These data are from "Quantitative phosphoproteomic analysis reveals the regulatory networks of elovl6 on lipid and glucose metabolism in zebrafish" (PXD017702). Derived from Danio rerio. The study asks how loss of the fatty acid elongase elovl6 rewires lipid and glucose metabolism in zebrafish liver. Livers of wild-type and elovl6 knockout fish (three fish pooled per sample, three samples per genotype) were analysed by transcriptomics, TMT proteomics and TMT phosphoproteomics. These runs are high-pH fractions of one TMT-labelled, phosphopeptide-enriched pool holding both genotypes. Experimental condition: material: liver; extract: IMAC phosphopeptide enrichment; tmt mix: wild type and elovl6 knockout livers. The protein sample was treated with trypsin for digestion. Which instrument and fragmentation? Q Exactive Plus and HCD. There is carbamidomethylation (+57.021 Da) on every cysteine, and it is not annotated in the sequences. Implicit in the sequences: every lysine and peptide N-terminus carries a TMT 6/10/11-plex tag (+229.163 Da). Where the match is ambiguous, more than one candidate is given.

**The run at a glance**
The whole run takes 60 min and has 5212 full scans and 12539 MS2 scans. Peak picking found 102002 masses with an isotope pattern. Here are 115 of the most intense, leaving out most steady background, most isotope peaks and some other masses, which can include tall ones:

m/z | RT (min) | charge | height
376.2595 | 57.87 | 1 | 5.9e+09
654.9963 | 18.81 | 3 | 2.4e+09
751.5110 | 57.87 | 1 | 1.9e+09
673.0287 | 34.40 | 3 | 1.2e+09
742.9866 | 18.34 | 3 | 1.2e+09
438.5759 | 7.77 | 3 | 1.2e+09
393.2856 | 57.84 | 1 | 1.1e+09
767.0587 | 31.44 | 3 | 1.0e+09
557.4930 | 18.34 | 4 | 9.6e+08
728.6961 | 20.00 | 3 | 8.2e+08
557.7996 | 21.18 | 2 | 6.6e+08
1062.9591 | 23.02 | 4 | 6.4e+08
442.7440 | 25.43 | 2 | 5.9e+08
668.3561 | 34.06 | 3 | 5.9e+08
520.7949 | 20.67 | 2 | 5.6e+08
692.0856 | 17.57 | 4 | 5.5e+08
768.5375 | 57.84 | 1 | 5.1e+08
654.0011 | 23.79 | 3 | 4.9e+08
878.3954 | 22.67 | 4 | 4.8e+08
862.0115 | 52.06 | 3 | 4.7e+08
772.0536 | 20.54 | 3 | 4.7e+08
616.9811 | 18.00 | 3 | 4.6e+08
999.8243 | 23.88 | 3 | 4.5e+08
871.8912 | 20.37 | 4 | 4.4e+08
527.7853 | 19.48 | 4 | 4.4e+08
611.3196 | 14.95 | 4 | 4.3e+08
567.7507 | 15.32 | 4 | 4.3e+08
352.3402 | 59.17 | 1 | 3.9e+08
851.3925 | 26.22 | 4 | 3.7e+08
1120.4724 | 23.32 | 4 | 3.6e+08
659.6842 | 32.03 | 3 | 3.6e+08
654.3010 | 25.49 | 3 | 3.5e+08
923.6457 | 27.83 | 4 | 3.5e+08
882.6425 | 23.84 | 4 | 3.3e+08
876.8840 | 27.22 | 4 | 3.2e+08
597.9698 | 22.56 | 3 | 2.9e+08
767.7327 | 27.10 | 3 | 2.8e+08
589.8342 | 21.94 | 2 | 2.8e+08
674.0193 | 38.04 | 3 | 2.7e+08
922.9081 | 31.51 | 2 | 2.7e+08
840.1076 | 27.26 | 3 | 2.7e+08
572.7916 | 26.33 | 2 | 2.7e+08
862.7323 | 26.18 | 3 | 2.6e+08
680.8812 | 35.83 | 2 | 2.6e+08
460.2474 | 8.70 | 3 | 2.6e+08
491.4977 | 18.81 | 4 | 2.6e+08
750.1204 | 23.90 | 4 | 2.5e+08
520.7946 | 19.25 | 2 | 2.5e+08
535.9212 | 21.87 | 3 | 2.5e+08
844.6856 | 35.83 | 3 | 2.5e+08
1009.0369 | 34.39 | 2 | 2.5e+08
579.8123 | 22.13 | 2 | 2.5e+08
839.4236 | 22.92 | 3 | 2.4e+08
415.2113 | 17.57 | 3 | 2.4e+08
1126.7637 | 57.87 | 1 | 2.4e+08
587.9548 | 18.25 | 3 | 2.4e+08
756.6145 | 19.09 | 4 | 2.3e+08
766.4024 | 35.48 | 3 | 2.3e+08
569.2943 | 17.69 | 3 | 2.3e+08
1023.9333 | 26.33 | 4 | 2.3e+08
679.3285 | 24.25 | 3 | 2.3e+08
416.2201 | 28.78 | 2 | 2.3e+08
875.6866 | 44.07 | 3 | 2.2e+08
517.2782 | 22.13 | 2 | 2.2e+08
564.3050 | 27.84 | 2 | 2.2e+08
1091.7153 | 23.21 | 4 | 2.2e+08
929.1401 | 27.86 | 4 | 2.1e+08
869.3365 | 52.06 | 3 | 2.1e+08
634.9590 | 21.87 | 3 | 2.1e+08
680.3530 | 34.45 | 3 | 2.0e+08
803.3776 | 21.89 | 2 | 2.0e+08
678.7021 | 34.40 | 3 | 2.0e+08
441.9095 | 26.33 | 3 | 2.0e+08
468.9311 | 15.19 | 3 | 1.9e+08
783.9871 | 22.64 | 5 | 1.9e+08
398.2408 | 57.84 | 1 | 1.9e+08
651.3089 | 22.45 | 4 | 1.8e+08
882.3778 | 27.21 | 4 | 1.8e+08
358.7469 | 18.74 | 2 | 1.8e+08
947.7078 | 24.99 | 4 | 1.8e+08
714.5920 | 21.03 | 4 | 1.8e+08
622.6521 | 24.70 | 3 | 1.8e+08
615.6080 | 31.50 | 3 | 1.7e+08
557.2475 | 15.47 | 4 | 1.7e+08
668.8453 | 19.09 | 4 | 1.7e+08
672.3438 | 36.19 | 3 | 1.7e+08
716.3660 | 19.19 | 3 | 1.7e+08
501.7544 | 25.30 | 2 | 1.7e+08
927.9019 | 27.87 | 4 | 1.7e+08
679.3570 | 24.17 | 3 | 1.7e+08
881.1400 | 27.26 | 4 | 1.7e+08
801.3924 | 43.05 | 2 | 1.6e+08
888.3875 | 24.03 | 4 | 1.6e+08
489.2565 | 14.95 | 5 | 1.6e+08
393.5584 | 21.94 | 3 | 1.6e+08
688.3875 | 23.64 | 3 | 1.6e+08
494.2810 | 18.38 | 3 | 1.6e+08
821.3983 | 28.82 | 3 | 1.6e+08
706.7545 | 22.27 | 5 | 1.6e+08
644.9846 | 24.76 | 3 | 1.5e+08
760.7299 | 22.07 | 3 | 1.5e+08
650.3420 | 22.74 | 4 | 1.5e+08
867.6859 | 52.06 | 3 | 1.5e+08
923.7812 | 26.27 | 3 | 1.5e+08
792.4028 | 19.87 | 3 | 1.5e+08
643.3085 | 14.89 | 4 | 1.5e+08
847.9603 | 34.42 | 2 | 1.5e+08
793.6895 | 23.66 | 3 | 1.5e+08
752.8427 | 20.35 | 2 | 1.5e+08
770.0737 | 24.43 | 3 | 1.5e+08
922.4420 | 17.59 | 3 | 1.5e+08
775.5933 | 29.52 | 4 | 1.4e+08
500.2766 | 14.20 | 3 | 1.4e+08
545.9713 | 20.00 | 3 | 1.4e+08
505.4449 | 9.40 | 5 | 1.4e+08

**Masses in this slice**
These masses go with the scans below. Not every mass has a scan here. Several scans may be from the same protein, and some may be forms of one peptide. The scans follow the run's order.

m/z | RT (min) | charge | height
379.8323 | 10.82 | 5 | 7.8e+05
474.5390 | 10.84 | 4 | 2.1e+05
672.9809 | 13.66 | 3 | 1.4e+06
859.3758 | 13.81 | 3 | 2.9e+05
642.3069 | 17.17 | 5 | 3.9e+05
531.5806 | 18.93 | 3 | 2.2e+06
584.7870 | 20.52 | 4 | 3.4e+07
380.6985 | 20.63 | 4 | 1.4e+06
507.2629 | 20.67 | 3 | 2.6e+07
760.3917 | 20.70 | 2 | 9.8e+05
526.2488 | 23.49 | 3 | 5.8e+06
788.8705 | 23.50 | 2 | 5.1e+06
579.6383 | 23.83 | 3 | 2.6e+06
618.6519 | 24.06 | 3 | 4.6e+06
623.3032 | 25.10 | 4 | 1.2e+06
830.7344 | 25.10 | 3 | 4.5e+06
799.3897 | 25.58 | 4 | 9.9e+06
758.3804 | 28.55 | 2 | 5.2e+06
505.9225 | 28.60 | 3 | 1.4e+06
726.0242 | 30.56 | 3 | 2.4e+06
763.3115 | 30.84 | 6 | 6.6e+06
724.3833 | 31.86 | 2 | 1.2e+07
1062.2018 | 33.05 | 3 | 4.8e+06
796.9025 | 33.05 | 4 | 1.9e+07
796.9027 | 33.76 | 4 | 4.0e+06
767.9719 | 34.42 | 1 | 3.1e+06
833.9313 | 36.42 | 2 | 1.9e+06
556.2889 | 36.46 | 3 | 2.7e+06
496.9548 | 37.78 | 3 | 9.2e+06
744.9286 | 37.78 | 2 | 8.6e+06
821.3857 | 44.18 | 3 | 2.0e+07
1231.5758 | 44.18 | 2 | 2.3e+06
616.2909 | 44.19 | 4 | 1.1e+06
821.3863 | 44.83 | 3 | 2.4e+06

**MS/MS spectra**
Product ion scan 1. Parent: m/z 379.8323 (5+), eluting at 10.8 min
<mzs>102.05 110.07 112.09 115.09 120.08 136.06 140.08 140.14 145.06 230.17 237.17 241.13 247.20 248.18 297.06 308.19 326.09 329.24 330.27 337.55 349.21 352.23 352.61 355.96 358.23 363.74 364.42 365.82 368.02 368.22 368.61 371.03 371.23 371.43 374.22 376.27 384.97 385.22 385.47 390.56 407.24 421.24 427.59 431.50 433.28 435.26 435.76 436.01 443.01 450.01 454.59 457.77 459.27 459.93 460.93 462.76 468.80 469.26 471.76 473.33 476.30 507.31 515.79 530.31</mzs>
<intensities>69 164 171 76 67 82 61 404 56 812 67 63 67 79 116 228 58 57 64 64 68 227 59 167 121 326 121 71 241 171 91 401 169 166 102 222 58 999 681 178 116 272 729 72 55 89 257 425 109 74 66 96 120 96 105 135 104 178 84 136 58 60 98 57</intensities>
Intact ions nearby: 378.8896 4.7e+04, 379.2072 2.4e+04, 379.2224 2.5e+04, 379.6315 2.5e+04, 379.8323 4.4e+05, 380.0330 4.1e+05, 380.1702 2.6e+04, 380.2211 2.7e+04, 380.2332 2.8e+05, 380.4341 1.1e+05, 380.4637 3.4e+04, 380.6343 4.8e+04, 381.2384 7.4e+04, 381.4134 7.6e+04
Putative peptide: QTRPETARPRPK
Chance of being right: 0.99
From: Ribosomal protein S10 (rps10, Q7T1J9)
Explained peaks:
  230.17 tag ion
  427.59 y9 3+
  363.74 y4 2+
  421.24 b5 2+
  308.19 b3 2+
  352.23 y7 3+
  376.27 y1
  390.56 b8 3+
  112.09 imm R-NH3
  473.33 y2
  462.76 b6-H2O 2+
  358.23 b1
  459.27 b2
  468.80 y6-NH3 2+
  471.76 b6 2+
  102.05 imm E
  237.17 y2 2+
  507.31 RPRP internal
  433.28 y5-NH3 2+

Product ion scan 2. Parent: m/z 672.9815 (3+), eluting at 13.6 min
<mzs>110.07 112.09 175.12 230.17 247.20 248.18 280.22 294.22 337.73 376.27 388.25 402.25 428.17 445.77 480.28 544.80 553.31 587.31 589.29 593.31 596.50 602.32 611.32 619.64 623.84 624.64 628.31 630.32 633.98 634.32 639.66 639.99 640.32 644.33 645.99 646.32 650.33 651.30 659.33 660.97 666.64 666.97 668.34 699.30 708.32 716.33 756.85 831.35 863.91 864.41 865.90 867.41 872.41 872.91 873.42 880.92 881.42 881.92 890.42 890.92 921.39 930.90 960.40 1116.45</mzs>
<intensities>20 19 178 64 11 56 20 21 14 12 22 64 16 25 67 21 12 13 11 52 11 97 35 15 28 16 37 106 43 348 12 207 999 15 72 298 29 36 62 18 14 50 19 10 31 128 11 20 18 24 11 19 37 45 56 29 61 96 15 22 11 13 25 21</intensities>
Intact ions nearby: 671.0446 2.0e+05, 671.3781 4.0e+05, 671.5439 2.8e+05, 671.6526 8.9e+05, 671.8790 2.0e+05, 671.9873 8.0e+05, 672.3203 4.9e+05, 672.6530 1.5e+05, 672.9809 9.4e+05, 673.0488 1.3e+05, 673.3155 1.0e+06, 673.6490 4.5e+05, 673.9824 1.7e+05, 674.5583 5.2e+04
Putative peptide: KSESS(ph)EDNPNTDR
Chance of being right: 0.95
From: Uncharacterized protein crybg2 isoform X1 (crybg2, A0A8M3AL91)
Explained peaks:
  640.32 parent-H3PO4 3+
  175.12 y1
  716.33 y6
  480.28 b5-H3PO4 2+
  230.17 tag ion
  402.25 b3 2+
  659.33 b8-H3PO4 2+
  873.42 b12-H3PO4 2+ isotope
  666.97 parent-H2O 3+
  872.91 b12-H3PO4 2+
  651.30 b7 2+
  708.32 b8 2+
  960.40 y8
  445.77 b4 2+
  294.22 b1 2+
  544.80 b6-H3PO4 2+
  1116.45 y10-H3PO4
  831.35 y7
  112.09 imm R-NH3
  428.17 PNTD internal
  337.73 b2 2+
  756.85 b9 2+
  699.30 y6-NH3

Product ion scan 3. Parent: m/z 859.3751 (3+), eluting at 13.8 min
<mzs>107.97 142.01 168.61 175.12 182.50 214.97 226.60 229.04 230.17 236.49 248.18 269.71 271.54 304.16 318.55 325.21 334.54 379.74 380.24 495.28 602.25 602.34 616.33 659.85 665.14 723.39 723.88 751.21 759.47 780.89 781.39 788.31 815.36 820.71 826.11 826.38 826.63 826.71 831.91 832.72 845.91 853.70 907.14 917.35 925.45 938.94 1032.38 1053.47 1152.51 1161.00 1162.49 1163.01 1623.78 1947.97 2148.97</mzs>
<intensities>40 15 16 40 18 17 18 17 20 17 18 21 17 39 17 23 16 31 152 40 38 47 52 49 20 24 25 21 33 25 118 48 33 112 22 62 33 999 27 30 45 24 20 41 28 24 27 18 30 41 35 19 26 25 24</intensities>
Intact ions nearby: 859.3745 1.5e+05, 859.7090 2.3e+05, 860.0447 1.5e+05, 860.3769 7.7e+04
Putative peptide: KGDTEGGQSQDEGEGGDS(ph)ER
Chance of being right: 0.99
From: Structural maintenance of chromosomes protein (smc3, Q803N2)
Explained peaks:
  826.71 parent-H3PO4 3+
  380.24 b3 2+
  781.39 b11 2+
  616.33 b8 2+
  659.85 b9 2+
  788.31 y8-H3PO4
  845.91 b12 2+
  917.35 y9-H3PO4
  175.12 y1
  495.28 b5 2+
  304.16 y2
  602.25 y6-H3PO4
  759.47 b3
  1152.51 b19-H3PO4 2+
  1032.38 y10-H3PO4
  723.88 b10 2+
  853.70 parent-NH3 3+
  938.94 b14 2+
  230.17 tag ion
  1053.47 b17 2+

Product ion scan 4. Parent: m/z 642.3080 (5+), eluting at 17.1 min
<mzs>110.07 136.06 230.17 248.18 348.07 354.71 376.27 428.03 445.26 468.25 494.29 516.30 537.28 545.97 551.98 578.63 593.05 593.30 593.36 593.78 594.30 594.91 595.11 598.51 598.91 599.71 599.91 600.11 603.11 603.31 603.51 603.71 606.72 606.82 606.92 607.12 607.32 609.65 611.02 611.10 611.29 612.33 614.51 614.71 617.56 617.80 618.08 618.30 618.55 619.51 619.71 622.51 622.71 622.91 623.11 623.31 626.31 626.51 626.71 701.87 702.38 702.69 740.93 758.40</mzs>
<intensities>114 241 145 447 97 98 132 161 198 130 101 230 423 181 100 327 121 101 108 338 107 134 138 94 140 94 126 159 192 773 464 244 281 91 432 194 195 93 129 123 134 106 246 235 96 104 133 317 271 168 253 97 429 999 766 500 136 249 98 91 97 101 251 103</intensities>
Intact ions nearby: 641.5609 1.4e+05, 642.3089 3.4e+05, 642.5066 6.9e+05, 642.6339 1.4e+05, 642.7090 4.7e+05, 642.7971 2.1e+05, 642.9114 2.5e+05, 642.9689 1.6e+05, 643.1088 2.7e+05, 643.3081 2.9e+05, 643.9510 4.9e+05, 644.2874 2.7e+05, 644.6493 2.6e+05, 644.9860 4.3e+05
Putative peptide: unknown

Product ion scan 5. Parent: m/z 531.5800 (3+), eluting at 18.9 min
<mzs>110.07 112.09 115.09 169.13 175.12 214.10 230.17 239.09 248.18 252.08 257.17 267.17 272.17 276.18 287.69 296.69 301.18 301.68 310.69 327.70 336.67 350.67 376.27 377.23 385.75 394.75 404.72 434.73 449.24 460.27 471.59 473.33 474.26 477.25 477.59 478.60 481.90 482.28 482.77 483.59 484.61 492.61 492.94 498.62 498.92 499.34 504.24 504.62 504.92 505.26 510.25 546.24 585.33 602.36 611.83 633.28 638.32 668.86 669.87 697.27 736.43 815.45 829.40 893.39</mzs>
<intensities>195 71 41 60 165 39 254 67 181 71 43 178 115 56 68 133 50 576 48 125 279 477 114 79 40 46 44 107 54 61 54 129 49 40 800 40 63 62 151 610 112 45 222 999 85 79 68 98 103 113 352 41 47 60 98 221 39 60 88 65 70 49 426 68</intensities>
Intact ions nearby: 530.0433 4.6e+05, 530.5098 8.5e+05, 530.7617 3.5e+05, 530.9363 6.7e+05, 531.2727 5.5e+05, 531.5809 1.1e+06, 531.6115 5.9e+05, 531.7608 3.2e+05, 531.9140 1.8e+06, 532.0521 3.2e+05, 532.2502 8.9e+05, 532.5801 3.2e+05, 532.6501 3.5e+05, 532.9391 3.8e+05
Putative peptide: FRS(ph)PVSQCM(ox)R
Chance of being right: 0.98
From: TAR DNA-binding protein 43 isoform X1 (tardbpb, A0AC58JQD8)
Explained peaks:
  301.68 b3-H3PO4 2+
  350.67 b3 2+
  829.40 y7-CH4SO
  510.25 parent-CH4SO 3+
  230.17 tag ion
  633.28 y5-CH4SO
  267.17 b2 2+
  175.12 y1
  498.92 parent-H3PO4 3+
  377.23 b1
  112.09 imm R-NH3
  893.39 y7
  697.27 y5
  602.36 b3-H3PO4
  546.24 y4-CH4SO

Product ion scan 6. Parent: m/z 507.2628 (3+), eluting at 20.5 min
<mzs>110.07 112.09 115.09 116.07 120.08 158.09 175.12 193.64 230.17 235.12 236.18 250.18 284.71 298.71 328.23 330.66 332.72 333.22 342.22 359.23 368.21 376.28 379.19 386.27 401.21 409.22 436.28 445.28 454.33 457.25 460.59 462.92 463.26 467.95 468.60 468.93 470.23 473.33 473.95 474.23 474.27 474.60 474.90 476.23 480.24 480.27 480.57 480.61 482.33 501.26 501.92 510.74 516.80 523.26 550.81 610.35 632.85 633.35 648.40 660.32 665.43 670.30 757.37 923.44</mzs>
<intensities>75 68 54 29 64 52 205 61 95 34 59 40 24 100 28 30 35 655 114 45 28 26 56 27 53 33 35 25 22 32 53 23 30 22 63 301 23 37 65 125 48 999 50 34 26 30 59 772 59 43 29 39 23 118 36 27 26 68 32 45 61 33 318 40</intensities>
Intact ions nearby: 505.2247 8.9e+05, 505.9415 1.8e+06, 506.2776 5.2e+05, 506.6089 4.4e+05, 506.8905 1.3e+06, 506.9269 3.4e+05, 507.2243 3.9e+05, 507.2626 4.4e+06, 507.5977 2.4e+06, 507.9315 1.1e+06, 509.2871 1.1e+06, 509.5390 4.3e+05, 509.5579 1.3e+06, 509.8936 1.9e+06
Putative peptide: RIPS(ph)PHNSFR
Chance of being right: 0.99
From: Hi37 (si:ch211-114c12.2, Q6DRQ1)
Explained peaks:
  474.60 parent-H3PO4 3+
  333.22 b4-H3PO4 2+
  757.37 y6
  175.12 y1
  523.26 y4
  298.71 b3 2+
  230.17 tag ion
  110.07 imm H
  112.09 imm R-NH3
  120.08 imm F
  665.43 b4-H3PO4
  193.64 b1 2+
  482.33 b2-NH3
  379.19 y6 2+
  158.09 y1-NH3
  660.32 y5
  501.26 parent-H2O 3+
  923.44 y8-H3PO4
  250.18 b2 2+
  550.81 b8-H3PO4 2+
  235.12 PH internal
  409.22 y3
  330.66 y5 2+
  386.27 b1

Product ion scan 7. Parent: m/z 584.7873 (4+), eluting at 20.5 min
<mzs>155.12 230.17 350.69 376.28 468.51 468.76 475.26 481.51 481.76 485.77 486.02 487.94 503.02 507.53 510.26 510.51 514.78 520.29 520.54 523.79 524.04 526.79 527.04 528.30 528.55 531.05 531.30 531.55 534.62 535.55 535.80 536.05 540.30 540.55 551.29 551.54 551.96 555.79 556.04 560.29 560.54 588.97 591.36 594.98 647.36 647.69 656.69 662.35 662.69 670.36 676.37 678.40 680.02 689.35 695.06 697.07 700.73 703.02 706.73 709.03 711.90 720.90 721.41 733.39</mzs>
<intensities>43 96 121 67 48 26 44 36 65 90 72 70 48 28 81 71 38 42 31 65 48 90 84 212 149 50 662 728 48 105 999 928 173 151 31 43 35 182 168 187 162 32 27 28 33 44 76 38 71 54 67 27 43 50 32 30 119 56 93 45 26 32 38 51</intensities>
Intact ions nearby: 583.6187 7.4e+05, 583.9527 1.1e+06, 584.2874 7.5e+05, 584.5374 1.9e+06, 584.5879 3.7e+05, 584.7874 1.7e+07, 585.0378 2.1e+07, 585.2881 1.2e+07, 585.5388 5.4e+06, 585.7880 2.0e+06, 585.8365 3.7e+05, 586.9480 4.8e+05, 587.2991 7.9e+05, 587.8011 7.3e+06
Putative peptide: not identified

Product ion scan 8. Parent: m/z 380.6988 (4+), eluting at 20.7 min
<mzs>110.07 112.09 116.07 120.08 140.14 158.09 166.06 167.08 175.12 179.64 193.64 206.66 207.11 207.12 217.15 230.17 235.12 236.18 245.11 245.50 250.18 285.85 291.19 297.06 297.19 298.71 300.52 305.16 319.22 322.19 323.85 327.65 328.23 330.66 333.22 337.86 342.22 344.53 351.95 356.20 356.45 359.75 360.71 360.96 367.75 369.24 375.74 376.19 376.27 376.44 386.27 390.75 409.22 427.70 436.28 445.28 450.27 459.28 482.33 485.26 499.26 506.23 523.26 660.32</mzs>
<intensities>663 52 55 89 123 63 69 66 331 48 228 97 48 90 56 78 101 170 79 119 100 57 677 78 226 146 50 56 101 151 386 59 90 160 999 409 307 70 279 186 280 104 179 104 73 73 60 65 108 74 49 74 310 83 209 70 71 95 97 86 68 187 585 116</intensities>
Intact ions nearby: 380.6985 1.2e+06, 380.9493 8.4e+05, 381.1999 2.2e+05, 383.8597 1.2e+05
The same neutral mass as scan 6, at another charge and at about the same time. The peaks in common include that scan's b1 2+, b2 2+, b3 2+, y1, y3, y4, y5 and y5 2+.
Putative peptide: RIPS(ph)PHNSFR
Chance of being right: 0.99
From: Hi37 (si:ch211-114c12.2, Q6DRQ1)
Explained peaks:
  333.22 b4-H3PO4 2+
  110.07 imm H
  523.26 y4
  175.12 y1
  409.22 y3
  356.45 parent-H3PO4 4+ isotope
  193.64 b1 2+
  506.23 y4-NH3
  356.20 parent-H3PO4 4+
  330.66 y5 2+
  322.19 y2
  298.71 b3 2+
  660.32 y5
  235.12 PH internal
  250.18 b2 2+
  482.33 b2-NH3
  207.12 PH-CO internal
  120.08 imm F
  230.17 tag ion
  376.44 parent-NH3 4+
  450.27 b6-H3PO4 2+
  499.26 b6 2+
  376.19 parent-H2O 4+
  158.09 y1-NH3
  305.16 y2-NH3
  112.09 imm R-NH3
  386.27 b1

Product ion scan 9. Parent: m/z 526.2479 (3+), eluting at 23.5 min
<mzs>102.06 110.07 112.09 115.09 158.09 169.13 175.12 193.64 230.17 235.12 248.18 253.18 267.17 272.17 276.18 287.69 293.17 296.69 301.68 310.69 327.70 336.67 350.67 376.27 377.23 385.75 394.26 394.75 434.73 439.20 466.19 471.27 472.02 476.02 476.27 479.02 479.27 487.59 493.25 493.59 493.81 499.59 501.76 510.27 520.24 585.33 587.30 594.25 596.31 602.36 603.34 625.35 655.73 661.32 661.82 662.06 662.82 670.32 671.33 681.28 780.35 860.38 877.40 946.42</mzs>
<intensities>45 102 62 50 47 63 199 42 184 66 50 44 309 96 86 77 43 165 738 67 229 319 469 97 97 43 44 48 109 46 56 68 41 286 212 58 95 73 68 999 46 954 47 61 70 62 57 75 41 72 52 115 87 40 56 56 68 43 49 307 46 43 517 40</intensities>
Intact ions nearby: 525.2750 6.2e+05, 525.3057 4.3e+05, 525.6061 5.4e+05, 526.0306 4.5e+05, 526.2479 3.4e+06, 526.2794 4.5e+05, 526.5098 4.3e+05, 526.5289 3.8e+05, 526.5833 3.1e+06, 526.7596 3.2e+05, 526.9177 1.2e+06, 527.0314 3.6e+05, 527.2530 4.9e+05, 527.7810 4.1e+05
Against scan 5, this peptide measures about 16.00 Da lighter. The peaks in common include scan 5's b1, b2 2+, b3 2+ and y1. Moved by the same mass: that scan's y5 to 681.28, y7 to 877.40.
Putative peptide: FRS(ph)PVSQCMR
Chance of being right: 0.99
From: TAR DNA-binding protein 43 isoform X1 (tardbpb, A0AC58JQD8)
Explained peaks:
  493.59 parent-H3PO4 3+
  301.68 b3-H3PO4 2+
  877.40 y7
  350.67 b3 2+
  267.17 b2 2+
  681.28 y5
  175.12 y1
  230.17 tag ion
  377.23 b1
  594.25 y4
  602.36 b3-H3PO4
  520.24 parent-H2O 3+
  112.09 imm R-NH3
  587.30 b8-H3PO4 2+
  466.19 y3
  158.09 y1-NH3
  780.35 y6
  439.20 y7 2+
  860.38 y7-NH3
  946.42 y8-H3PO4

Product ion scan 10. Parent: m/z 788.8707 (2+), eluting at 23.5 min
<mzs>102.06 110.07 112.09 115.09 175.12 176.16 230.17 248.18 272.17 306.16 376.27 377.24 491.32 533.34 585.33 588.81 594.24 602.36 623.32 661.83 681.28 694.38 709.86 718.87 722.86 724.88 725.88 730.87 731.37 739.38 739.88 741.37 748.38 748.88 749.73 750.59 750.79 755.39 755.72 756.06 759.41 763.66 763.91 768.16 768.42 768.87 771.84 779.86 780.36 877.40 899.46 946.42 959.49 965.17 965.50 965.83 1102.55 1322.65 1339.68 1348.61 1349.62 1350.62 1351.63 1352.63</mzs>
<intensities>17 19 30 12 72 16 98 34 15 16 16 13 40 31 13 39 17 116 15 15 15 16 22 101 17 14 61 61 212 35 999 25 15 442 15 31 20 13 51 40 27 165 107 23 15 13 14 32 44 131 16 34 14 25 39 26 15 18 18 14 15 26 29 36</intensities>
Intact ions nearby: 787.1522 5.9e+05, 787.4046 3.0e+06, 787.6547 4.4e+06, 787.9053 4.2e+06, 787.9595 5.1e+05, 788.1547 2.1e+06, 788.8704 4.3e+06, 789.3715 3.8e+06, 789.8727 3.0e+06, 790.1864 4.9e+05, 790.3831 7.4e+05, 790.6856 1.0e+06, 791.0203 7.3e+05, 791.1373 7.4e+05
The same neutral mass as scan 9, in a different charge state and at about the same time. The peaks in common include that scan's b1, y1, y4, y5 and y7.
Putative peptide: FRS(ph)PVSQCMR
Chance of being right: 0.99
From: TAR DNA-binding protein 43 isoform X1 (tardbpb, A0AC58JQD8)
Explained peaks:
  739.88 parent-H3PO4 2+
  877.40 y7
  602.36 b3-H3PO4
  230.17 tag ion
  175.12 y1
  946.42 y8-H3PO4
  779.86 parent-H2O 2+
  533.34 b2
  112.09 imm R-NH3
  594.24 y4
  306.16 y2
  681.28 y5
  377.24 b1

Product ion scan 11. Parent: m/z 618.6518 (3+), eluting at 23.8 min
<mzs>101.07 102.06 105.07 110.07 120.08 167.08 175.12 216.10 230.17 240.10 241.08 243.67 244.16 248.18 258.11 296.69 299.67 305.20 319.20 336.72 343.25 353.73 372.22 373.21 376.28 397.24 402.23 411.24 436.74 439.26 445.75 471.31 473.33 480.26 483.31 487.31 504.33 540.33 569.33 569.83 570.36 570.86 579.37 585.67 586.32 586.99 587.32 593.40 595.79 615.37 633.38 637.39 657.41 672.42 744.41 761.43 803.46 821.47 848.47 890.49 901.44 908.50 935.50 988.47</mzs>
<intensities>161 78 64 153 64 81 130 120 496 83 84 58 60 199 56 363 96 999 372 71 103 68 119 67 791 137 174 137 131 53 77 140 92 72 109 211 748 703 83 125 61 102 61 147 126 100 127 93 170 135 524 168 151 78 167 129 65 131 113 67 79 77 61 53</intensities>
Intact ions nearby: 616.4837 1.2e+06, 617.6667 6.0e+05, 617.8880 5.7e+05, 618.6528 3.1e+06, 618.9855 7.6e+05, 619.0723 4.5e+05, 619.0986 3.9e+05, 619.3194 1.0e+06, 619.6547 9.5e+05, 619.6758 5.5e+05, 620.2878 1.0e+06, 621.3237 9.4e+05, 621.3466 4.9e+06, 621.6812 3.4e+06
Putative peptide: LQS(ph)PPSSSQEQK
Chance of being right: 0.99
From: Hi37 (si:ch211-114c12.2, Q6DRQ1)
Explained peaks:
  376.28 y1
  504.33 y2
  540.33 b3-H3PO4
  633.38 y3
  230.17 tag ion
  487.31 y2-NH3
  637.39 b4-H3PO4
  744.41 y4-NH3
  101.07 imm Q
  471.31 b2
  615.37 y3-H2O
  821.47 b6-H3PO4
  761.43 y4
  216.10 SQ internal
  372.22 y4-H2O 2+
  848.47 y5
  343.25 b1
  240.10 QE-H2O internal
  901.44 b6-H2O
  102.06 imm E
  908.50 b7-H3PO4
  935.50 y6
  244.16 y2-NH3 2+
  258.11 QE internal
  988.47 b7-H2O

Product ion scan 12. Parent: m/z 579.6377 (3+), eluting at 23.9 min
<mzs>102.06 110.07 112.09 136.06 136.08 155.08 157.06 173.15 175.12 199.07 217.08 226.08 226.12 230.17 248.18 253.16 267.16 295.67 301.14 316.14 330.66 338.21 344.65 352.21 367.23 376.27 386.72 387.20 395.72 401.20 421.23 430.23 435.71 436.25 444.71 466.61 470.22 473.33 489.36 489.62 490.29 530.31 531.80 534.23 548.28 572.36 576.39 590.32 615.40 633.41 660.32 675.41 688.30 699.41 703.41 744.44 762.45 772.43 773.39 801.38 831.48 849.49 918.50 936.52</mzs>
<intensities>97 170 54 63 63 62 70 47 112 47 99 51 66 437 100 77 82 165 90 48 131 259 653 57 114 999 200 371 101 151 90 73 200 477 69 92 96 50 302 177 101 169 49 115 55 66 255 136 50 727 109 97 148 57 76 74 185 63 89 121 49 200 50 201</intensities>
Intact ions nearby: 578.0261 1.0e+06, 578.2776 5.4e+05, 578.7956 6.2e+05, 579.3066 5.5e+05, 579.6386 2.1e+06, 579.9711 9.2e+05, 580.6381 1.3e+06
Putative peptide: HS(ph)PGLSSEGSIK
Chance of being right: 0.99
From: Histone-lysine N-methyltransferase 2C (kmt2ca, A0A8M2B9E0)
Explained peaks:
  376.27 y1
  633.41 y4
  344.65 b4 2+
  436.25 b2-H3PO4
  230.17 tag ion
  489.36 y2
  576.39 y3
  936.52 y7
  849.49 y6
  435.71 b6-H2O 2+
  762.45 y5
  110.07 imm H
  295.67 b4-H3PO4 2+
  401.20 b5 2+
  688.30 b4
  590.32 b4-H3PO4
  801.38 b5
  534.23 b2
  367.23 b1
  395.72 b6-H3PO4 2+
  217.08 SE internal
  102.06 imm E
  773.39 a5
  267.16 b3-H3PO4 2+
  703.41 b5-H3PO4
  744.44 y5-H2O
  444.71 b6 2+
  155.08 PG internal
  352.21 b5-H3PO4 2+
  615.40 y4-H2O
  918.50 y7-H2O
  831.48 y6-H2O
  316.14 b3 2+
  199.07 SE-H2O internal

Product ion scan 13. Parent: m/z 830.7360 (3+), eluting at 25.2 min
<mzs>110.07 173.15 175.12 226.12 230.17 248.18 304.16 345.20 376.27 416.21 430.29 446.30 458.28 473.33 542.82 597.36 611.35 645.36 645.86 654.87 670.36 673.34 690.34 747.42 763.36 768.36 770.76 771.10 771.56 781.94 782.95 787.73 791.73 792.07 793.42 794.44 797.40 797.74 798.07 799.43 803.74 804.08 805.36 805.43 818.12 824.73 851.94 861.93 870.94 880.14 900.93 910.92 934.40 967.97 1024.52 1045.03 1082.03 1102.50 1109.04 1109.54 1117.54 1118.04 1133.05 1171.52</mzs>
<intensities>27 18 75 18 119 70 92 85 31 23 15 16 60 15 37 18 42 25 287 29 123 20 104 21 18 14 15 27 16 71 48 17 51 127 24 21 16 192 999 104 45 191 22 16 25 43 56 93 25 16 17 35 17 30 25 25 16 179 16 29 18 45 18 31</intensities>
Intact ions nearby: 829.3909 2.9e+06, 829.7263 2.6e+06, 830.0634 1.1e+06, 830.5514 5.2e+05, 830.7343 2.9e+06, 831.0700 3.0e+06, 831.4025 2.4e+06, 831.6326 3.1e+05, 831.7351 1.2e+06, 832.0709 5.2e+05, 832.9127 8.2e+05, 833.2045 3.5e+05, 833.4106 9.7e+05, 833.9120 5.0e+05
Putative peptide: DLPDGKHS(ph)PAEDSGLEER
Chance of being right: 0.99
From: Chimaerin (chn1, Q7ZUT6)
Explained peaks:
  798.07 parent-H3PO4 3+
  645.86 b8-H3PO4 2+
  1102.50 y10
  670.36 b4
  230.17 tag ion
  690.34 y6
  861.93 y14-H3PO4 2+
  304.16 y2
  345.20 b1
  175.12 y1
  458.28 b2
  851.94 b12-H3PO4 2+
  824.73 parent-H2O 3+
  611.35 b7 2+
  542.82 b6 2+
  910.92 y14 2+
  1171.52 y11-H3PO4
  967.97 y16-H3PO4 2+
  1109.54 b17-H3PO4 2+
  110.07 imm H
  1024.52 y17-H3PO4 2+
  1045.03 b16-H3PO4 2+
  934.40 y8
  900.93 b12 2+
  430.29 a2

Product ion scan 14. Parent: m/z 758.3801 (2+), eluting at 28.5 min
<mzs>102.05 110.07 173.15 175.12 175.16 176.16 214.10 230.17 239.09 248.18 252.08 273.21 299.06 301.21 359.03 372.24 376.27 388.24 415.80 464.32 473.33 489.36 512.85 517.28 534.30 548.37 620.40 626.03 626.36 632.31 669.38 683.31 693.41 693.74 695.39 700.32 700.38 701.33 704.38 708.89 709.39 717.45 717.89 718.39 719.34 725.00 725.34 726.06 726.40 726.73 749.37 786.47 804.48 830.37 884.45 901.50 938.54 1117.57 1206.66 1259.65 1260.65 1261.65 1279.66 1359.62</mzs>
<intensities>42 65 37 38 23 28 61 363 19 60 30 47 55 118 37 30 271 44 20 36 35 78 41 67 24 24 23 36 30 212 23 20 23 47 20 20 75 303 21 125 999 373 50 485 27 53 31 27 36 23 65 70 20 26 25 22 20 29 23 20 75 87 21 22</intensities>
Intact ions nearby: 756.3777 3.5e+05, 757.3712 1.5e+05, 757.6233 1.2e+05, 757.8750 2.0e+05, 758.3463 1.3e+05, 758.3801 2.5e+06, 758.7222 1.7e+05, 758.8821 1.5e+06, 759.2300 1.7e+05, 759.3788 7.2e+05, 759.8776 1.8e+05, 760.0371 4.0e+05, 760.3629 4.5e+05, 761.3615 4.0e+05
Putative peptide: ASEDS(ph)PMLK
Chance of being right: 0.99
From: Uncharacterized protein crybg2 isoform X1 (crybg2, A0A8M3AL91)
Explained peaks:
  709.39 parent-H3PO4 2+
  717.45 y4
  230.17 tag ion
  701.33 b5-H3PO4
  376.27 y1
  632.31 b4
  301.21 b1
  489.36 y2
  786.47 y5-H3PO4
  517.28 b3
  749.37 parent-H2O 2+
  273.21 a1
  388.24 b2
  102.05 imm E
  1117.57 y8-H3PO4
  884.45 y5
  620.40 y3
  901.50 y6-H3PO4

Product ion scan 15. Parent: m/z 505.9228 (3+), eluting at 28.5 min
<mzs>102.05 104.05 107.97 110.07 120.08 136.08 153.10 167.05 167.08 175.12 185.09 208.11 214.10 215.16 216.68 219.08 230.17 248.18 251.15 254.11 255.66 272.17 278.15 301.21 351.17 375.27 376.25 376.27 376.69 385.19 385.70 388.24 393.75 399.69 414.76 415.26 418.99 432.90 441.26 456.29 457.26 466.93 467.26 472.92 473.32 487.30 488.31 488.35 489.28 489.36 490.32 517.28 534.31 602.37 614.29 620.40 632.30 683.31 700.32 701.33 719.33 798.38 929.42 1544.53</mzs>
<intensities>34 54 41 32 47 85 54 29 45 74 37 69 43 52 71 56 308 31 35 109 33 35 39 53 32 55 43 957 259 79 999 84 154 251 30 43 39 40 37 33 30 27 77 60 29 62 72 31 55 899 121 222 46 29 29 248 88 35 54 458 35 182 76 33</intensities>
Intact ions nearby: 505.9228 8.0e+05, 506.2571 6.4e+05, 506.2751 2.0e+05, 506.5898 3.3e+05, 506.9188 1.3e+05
Same neutral mass as scan 14, at another charge and at about the same time. The peaks in common include scan 14's b1, b2, b3, b4, y1, y2 and y3.
Putative peptide: ASEDS(ph)PMLK
Chance of being right: 0.99
From: Uncharacterized protein crybg2 isoform X1 (crybg2, A0A8M3AL91)
Explained peaks:
  376.27 y1
  489.36 y2
  701.33 b5-H3PO4
  230.17 tag ion
  620.40 y3
  517.28 b3
  798.38 b6-H3PO4
  632.30 b4
  388.24 b2
  929.42 b7-H3PO4
  489.28 a3
  104.05 imm M
  301.21 b1
  102.05 imm E
  614.29 b4-H2O

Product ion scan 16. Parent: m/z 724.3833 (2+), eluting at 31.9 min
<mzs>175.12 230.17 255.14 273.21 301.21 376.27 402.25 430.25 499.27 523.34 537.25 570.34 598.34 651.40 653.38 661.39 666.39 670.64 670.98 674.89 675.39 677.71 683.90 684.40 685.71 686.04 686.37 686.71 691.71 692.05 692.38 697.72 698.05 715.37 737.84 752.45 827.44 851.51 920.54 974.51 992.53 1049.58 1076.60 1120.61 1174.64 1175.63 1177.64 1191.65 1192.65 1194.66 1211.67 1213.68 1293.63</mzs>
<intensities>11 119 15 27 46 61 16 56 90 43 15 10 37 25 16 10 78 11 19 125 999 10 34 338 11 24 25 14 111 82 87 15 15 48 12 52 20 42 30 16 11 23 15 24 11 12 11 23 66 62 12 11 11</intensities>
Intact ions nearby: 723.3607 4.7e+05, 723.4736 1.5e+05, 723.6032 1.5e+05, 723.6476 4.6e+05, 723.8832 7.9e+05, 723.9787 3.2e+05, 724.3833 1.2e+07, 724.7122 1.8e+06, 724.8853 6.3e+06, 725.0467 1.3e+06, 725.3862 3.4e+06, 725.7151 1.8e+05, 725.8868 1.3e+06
Putative peptide: AES(ph)VTQFK
Chance of being right: 0.99
From: Hi37 (si:ch211-114c12.2, Q6DRQ1)
Explained peaks:
  675.39 parent-H3PO4 2+
  230.17 tag ion
  499.27 b3-H3PO4
  376.27 y1
  430.25 b2
  752.45 y4
  715.37 parent-H2O 2+
  301.21 b1
  523.34 y2
  851.51 y5
  598.34 b4-H3PO4
  920.54 y6-H3PO4
  273.21 a1
  651.40 y3
  1049.58 y7-H3PO4
  827.44 b6-H3PO4
  974.51 b7-H3PO4
  402.25 a2

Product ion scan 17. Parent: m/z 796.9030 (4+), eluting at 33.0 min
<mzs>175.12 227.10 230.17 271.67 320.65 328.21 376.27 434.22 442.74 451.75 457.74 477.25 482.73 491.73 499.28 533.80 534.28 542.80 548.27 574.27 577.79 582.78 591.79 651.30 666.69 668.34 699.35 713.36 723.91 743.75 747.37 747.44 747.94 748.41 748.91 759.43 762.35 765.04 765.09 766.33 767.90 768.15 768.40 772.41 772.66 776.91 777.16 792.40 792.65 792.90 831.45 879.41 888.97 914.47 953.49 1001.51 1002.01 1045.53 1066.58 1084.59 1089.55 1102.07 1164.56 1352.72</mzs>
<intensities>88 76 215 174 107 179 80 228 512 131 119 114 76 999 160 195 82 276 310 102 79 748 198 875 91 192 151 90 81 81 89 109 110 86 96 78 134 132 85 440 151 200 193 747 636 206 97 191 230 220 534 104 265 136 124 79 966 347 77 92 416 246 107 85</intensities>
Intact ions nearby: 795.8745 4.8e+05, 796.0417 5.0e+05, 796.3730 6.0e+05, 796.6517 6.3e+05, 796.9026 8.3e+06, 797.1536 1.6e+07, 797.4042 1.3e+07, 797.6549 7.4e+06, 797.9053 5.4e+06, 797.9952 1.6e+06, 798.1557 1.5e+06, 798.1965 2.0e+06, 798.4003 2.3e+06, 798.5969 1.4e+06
Putative peptide: RS(ph)SLNDLSPEDGSAKPLIN(deam)GASSSSR
Chance of being right: 0.90
From: Uncharacterized protein crybg2 isoform X1 (crybg2, A0A8M3AL91)
Explained peaks:
  491.73 b6 2+
  1002.01 y18 2+
  651.30 y7
  582.78 b8-H2O 2+
  772.41 parent-H3PO4 4+
  772.66 parent-H3PO4 4+ isotope
  831.45 y15 2+
  442.74 b6-H3PO4 2+
  766.33 y8
  1089.55 y11
  1045.53 y19 2+
  548.27 b7 2+
  542.80 b8-H3PO4 2+
  888.97 y16 2+
  1102.07 y20 2+
  792.65 parent-NH3 4+
  434.22 b5 2+
  792.90 parent-NH3 4+ isotope
  230.17 tag ion
  591.79 b8 2+
  668.34 y18 3+
  792.40 parent-H2O 4+
  328.21 b4-H3PO4 2+
  271.67 b3-H3PO4 2+
  499.28 b7-H3PO4 2+
  699.35 b15 3+
  762.35 b11 2+
  953.49 y17 2+
  320.65 b3 2+
  1164.56 b8-H2O
  879.41 y9
  1084.59 b8-H3PO4
  713.36 b11-H3PO4 2+
  175.12 y1
  723.91 y12 2+
  759.43 y13 2+
  227.10 PE internal
  482.73 b6-H2O 2+

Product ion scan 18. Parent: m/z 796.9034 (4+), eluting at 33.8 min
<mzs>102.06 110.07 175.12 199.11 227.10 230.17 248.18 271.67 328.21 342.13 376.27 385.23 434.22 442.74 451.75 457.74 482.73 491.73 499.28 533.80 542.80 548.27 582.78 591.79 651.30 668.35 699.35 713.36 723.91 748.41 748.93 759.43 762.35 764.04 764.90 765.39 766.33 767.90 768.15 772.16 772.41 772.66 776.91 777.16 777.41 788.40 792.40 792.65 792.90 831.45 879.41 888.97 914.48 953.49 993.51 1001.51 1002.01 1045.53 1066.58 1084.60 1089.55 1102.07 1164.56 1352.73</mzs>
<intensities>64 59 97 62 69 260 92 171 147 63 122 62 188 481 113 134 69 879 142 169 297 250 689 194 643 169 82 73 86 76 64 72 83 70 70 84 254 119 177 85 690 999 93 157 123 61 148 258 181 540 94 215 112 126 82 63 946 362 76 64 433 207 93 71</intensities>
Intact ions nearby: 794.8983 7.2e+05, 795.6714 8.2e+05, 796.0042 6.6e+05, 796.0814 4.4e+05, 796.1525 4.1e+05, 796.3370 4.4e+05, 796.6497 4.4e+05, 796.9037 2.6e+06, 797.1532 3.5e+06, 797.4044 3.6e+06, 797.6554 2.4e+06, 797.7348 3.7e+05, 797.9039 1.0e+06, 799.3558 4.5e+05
Same precursor as scan 17. A modification may sit on another residue here, which would move the fragments between the two sites. Recurring here: that scan's y13 2+, y15 2+, y16 2+, y17 2+, y18 2+, y18 3+, y19 2+ and y20 2+.
Putative peptide: RSS(ph)LNDLSPEDGSAKPLIN(deam)GASSSSR
Chance of being right: 0.90
From: Uncharacterized protein crybg2 isoform X1 (crybg2, A0A8M3AL91)
Explained peaks:
  772.66 parent-H3PO4 4+ isotope
  1002.01 y18 2+
  491.73 b6 2+
  772.41 parent-H3PO4 4+
  582.78 b8-H2O 2+
  651.30 y7
  831.45 y15 2+
  442.74 b6-H3PO4 2+
  1089.55 y11
  1045.53 y19 2+
  542.80 b8-H3PO4 2+
  230.17 tag ion
  792.65 parent-NH3 4+
  766.33 y8
  548.27 b7 2+
  888.97 y16 2+
  1102.07 y20 2+
  591.79 b8 2+
  434.22 b5 2+
  792.90 parent-NH3 4+ isotope
  271.67 b3-H3PO4 2+
  668.35 y18 3+
  792.40 parent-H2O 4+
  328.21 b4-H3PO4 2+
  499.28 b7-H3PO4 2+
  953.49 y17 2+
  175.12 y1
  879.41 y9
  1164.56 b8-H2O
  723.91 y12 2+
  762.35 b11 2+
  699.35 b15 3+
  713.36 b11-H3PO4 2+
  759.43 y13 2+
  227.10 PE internal
  482.73 b6-H2O 2+
  102.06 imm E
  1084.60 b8-H3PO4
  342.13 PED internal
  385.23 b5-H3PO4 2+
  199.11 PE-CO internal

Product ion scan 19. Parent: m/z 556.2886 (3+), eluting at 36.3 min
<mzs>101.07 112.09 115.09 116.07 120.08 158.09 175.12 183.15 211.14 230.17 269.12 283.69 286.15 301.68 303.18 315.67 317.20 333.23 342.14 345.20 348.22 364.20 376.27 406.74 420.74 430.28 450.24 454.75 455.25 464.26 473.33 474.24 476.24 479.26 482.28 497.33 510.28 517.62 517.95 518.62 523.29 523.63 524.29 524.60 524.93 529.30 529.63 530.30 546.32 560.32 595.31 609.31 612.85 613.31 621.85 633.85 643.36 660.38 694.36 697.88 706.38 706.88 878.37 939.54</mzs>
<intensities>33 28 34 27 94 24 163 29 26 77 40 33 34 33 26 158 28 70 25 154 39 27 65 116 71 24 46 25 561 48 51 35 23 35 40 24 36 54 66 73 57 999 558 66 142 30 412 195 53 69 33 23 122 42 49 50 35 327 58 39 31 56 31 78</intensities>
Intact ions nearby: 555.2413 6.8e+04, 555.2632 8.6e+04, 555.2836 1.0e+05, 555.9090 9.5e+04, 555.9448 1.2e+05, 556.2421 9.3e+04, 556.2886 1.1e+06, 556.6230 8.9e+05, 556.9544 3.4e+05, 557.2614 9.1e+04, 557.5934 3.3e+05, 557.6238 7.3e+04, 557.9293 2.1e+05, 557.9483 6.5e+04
Putative peptide: DERPLS(ph)PLFQR
Chance of being right: 0.99
From: Histone-lysine N-methyltransferase 2C (kmt2ca, A0A8M2B9E0)
Explained peaks:
  523.63 parent-H3PO4 3+
  455.25 b6-H3PO4 2+
  660.38 y5
  175.12 y1
  315.67 b3 2+
  345.20 b1
  612.85 y10-H3PO4 2+
  120.08 imm F
  939.54 y8-H3PO4
  230.17 tag ion
  420.74 b5 2+
  560.32 b8-H3PO4 2+
  633.85 b9-H3PO4 2+
  450.24 y3
  613.31 b3-NH3
  697.88 b10-H3PO4 2+
  474.24 b2
  643.36 y5-NH3
  286.15 y2-NH3
  101.07 imm Q
  183.15 PL-CO internal
  112.09 imm R-NH3
  317.20 a1
  364.20 b4 2+
  303.18 y2
  211.14 PL internal
  158.09 y1-NH3
  609.31 b8 2+

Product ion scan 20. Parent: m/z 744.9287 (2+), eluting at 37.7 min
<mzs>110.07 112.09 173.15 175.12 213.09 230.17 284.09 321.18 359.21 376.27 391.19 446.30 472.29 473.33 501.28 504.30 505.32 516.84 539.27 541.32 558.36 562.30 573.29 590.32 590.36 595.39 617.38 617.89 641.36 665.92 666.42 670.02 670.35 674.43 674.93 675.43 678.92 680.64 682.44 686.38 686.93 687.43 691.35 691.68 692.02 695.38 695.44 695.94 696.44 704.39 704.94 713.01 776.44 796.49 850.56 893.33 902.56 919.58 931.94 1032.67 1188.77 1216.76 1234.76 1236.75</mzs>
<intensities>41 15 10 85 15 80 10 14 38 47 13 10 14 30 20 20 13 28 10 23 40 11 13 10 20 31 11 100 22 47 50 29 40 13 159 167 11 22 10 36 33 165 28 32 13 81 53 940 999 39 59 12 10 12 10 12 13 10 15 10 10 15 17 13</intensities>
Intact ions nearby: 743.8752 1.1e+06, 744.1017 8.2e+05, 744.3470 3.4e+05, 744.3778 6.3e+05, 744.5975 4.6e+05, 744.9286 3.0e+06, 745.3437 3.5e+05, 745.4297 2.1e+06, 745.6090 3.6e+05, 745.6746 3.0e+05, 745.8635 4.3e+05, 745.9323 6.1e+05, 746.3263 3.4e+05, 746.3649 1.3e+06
Putative peptide: ELS(ph)VRPLPLR
Chance of being right: 0.99
From: Hi37 (si:ch211-114c12.2, Q6DRQ1)
Explained peaks:
  696.44 parent-H3PO4 2+ isotope
  695.94 parent-H3PO4 2+
  175.12 y1
  230.17 tag ion
  359.21 b1
  595.39 y5
  516.84 y9-H3PO4 2+
  541.32 b3-H3PO4
  1216.76 b9-H3PO4
  112.09 imm R-NH3
  472.29 b2
  796.49 b5-H3PO4
  1032.67 y9-H3PO4
  850.56 y7
  919.58 y8-H3PO4

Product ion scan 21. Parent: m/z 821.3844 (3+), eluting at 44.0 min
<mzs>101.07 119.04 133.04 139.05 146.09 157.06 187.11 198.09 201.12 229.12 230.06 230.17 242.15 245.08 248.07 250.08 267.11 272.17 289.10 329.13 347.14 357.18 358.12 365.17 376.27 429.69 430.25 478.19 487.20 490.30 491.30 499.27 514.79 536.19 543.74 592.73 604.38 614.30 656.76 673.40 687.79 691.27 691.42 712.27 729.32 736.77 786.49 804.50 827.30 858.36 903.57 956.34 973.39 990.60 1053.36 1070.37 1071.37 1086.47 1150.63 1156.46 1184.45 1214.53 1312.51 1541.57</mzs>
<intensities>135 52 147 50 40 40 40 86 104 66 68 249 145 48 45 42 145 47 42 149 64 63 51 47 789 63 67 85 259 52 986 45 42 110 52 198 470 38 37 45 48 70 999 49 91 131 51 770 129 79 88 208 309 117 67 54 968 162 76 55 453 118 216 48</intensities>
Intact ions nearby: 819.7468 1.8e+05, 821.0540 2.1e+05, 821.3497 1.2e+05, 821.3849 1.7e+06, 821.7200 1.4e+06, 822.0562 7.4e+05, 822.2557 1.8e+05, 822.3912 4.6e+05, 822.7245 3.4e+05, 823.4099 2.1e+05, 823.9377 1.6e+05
Putative peptide: AES(ph)DDEDLQCSVLSIDK
Chance of being right: 0.99
From: Si:ch211-214j24.14 (si:ch211-214j24.14, H0WF17)
Explained peaks:
  691.42 y4
  491.30 y2
  1071.37 b7
  376.27 y1
  804.50 y5
  604.38 y3
  1184.45 b8
  973.39 b7-H3PO4
  230.17 tag ion
  1312.51 b9
  956.34 b6
  1086.47 b8-H3PO4
  329.13 CSV-H2O internal
  133.04 imm C(cam)
  242.15 LQ internal
  101.07 imm Q
  827.30 b5
  1214.53 b9-H3PO4
  990.60 y7
  201.12 LS internal
  729.32 b5-H3PO4
  903.57 y6
  858.36 b6-H3PO4
  1150.63 y8
  230.06 CS-H2O internal
  1053.36 b7-H2O
  430.25 b2
  229.12 DL internal
  347.14 CSV internal
  357.18 DLQ internal
  1156.46 a8
  786.49 y5-H2O
  712.27 b4
  245.08 DE internal
  1541.57 b11-H2O
  499.27 b3-H3PO4
  248.07 CS internal
  673.40 y4-H2O
  289.10 QC internal
  187.11 SV internal
  614.30 b4-H3PO4

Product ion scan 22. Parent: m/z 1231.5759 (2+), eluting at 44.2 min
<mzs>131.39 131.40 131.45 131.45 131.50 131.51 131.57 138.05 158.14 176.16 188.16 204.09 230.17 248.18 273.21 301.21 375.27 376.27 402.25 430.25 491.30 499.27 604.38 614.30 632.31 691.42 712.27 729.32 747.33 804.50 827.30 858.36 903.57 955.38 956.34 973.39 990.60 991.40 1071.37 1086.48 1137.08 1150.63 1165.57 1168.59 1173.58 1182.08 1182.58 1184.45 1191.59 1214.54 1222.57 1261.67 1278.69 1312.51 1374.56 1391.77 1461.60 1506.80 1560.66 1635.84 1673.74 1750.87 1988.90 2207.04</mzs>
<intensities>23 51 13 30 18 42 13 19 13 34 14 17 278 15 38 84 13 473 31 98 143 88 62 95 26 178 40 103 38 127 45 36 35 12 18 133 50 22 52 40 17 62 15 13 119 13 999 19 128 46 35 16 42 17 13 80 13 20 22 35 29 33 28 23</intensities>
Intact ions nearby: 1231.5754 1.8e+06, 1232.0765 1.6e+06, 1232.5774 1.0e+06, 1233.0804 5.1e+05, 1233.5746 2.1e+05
Same neutral mass as scan 21, at another charge and at about the same time. The peaks in common include that scan's y1, y2, y3, y4, y5, y6, y7 and y8.
Putative peptide: AES(ph)DDEDLQCSVLSIDK
Chance of being right: 0.99
From: Si:ch211-214j24.14 (si:ch211-214j24.14, H0WF17)
Explained peaks:
  1182.58 parent-H3PO4 2+
  376.27 y1
  230.17 tag ion
  691.42 y4
  491.30 y2
  973.39 b7-H3PO4
  804.50 y5
  729.32 b5-H3PO4
  430.25 b2
  614.30 b4-H3PO4
  499.27 b3-H3PO4
  301.21 b1
  1391.77 y10
  1150.63 y8
  604.38 y3
  1071.37 b7
  990.60 y7
  1214.54 b9-H3PO4
  827.30 b5
  1278.69 y9
  1086.48 b8-H3PO4
  712.27 b4
  273.21 a1
  858.36 b6-H3PO4
  903.57 y6
  1222.57 parent-H2O 2+
  1635.84 y12
  1750.87 y13
  402.25 a2
  1673.74 b13-H3PO4
  1988.90 b16-H3PO4
  1560.66 b12-H3PO4
  1506.80 y11
  1184.45 b8
  956.34 b6
  1312.51 b9
  1261.67 y9-NH3
  1461.60 b11-H3PO4
  1374.56 b10-H3PO4

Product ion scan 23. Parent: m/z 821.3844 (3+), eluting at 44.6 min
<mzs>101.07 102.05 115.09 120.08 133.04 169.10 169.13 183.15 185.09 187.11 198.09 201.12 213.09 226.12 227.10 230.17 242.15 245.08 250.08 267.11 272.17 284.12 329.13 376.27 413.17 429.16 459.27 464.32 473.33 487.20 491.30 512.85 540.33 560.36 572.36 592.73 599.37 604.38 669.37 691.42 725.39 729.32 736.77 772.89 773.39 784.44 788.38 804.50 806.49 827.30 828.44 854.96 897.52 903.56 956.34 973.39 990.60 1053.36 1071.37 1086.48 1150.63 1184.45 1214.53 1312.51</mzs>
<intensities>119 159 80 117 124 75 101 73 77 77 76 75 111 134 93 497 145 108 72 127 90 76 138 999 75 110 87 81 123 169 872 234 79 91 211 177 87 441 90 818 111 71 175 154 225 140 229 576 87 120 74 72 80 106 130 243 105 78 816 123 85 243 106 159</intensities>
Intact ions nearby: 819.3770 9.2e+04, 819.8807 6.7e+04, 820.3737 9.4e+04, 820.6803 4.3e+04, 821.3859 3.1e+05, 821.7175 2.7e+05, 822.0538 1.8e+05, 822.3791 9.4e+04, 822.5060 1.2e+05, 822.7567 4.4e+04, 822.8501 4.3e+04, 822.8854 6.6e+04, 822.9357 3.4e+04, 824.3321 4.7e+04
Same precursor as scan 21. Shared peaks include that scan's y1, y2, y3, y4, y5, y6, y7 and y8.
Putative peptide: AES(ph)DDEDLQCSVLSIDK
Chance of being right: 0.99
From: Si:ch211-214j24.14 (si:ch211-214j24.14, H0WF17)
Explained peaks:
  376.27 y1
  491.30 y2
  691.42 y4
  1071.37 b7
  804.50 y5
  230.17 tag ion
  604.38 y3
  973.39 b7-H3PO4
  1184.45 b8
  102.05 imm E
  1312.51 b9
  242.15 LQ internal
  956.34 b6
  133.04 imm C(cam)
  1086.48 b8-H3PO4
  827.30 b5
  101.07 imm Q
  245.08 DE internal
  1214.53 b9-H3PO4
  903.56 y6
  990.60 y7
  1150.63 y8
  1053.36 b7-H2O
  187.11 SV internal
  169.10 SV-H2O internal
  201.12 LS internal
  729.32 b5-H3PO4

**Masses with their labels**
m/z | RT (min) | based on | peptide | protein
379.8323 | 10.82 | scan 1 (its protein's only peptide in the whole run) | QTRPETARPRPK | rps10 (rests on one peptide)
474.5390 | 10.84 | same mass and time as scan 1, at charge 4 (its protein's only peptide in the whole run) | QTRPETARPRPK | rps10 (rests on one peptide)
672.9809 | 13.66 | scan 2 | KSESS(ph)EDNPNTDR | crybg2
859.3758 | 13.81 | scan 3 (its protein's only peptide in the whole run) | KGDTEGGQSQDEGEGGDS(ph)ER | smc3 (rests on one peptide)
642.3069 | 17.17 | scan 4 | unassigned | -
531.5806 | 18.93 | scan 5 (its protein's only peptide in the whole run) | FRS(ph)PVSQCM(ox)R | tardbpb (rests on one peptide)
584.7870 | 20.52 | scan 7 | unassigned | -
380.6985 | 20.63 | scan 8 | RIPS(ph)PHNSFR | si:ch211-114c12.2
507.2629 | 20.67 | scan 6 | RIPS(ph)PHNSFR | si:ch211-114c12.2
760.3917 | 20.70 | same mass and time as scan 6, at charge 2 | RIPS(ph)PHNSFR | si:ch211-114c12.2
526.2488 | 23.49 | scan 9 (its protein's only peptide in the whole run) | FRS(ph)PVSQCMR | tardbpb (rests on one peptide)
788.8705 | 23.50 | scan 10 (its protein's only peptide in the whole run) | FRS(ph)PVSQCMR | tardbpb (rests on one peptide)
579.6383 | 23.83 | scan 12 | HS(ph)PGLSSEGSIK | kmt2ca
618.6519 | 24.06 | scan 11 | LQS(ph)PPSSSQEQK | si:ch211-114c12.2
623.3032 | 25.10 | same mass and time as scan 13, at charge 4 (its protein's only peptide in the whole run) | DLPDGKHS(ph)PAEDSGLEER | chn1 (rests on one peptide)
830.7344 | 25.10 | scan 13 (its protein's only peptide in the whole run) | DLPDGKHS(ph)PAEDSGLEER | chn1 (rests on one peptide)
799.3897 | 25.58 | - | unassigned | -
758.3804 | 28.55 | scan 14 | ASEDS(ph)PMLK | crybg2
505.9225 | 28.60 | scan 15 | ASEDS(ph)PMLK | crybg2
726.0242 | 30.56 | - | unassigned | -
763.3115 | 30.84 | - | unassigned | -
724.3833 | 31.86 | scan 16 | AES(ph)VTQFK | si:ch211-114c12.2
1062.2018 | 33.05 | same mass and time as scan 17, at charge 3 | RS(ph)SLNDLSPEDGSAKPLIN(deam)GASSSSR | crybg2
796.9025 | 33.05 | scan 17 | RS(ph)SLNDLSPEDGSAKPLIN(deam)GASSSSR | crybg2
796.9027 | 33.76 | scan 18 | RSS(ph)LNDLSPEDGSAKPLIN(deam)GASSSSR | crybg2
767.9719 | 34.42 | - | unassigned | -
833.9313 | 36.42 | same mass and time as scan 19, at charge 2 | DERPLS(ph)PLFQR | kmt2ca
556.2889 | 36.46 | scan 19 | DERPLS(ph)PLFQR | kmt2ca
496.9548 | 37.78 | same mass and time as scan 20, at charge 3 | ELS(ph)VRPLPLR | si:ch211-114c12.2
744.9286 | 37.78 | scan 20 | ELS(ph)VRPLPLR | si:ch211-114c12.2
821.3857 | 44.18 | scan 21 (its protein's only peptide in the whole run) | AES(ph)DDEDLQCSVLSIDK | si:ch211-214j24.14 (rests on one peptide)
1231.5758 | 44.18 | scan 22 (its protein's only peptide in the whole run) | AES(ph)DDEDLQCSVLSIDK | si:ch211-214j24.14 (rests on one peptide)
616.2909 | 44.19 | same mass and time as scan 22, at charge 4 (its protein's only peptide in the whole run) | AES(ph)DDEDLQCSVLSIDK | si:ch211-214j24.14 (rests on one peptide)
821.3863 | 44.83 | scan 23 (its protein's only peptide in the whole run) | AES(ph)DDEDLQCSVLSIDK | si:ch211-214j24.14 (rests on one peptide)

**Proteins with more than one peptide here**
- Scans 2, 14, 15, 17 and 18: 3 peptides of Uncharacterized protein crybg2 isoform X1 (crybg2, A0A8M3AL91). These scans cover residues 47-59, 1271-1279 and 1768-1793 of its 2679 residues.
- Scans 6, 8, 11, 16 and 20: 4 peptides of Hi37 (si:ch211-114c12.2, Q6DRQ1). These scans cover residues 159-168, 337-346, 369-376 and 512-523 of its 613 residues.
- Scans 12 and 19: 2 peptides of Histone-lysine N-methyltransferase 2C (kmt2ca, A0A8M2B9E0). These scans cover residues 110-120 and 786-797 of its 4958 residues.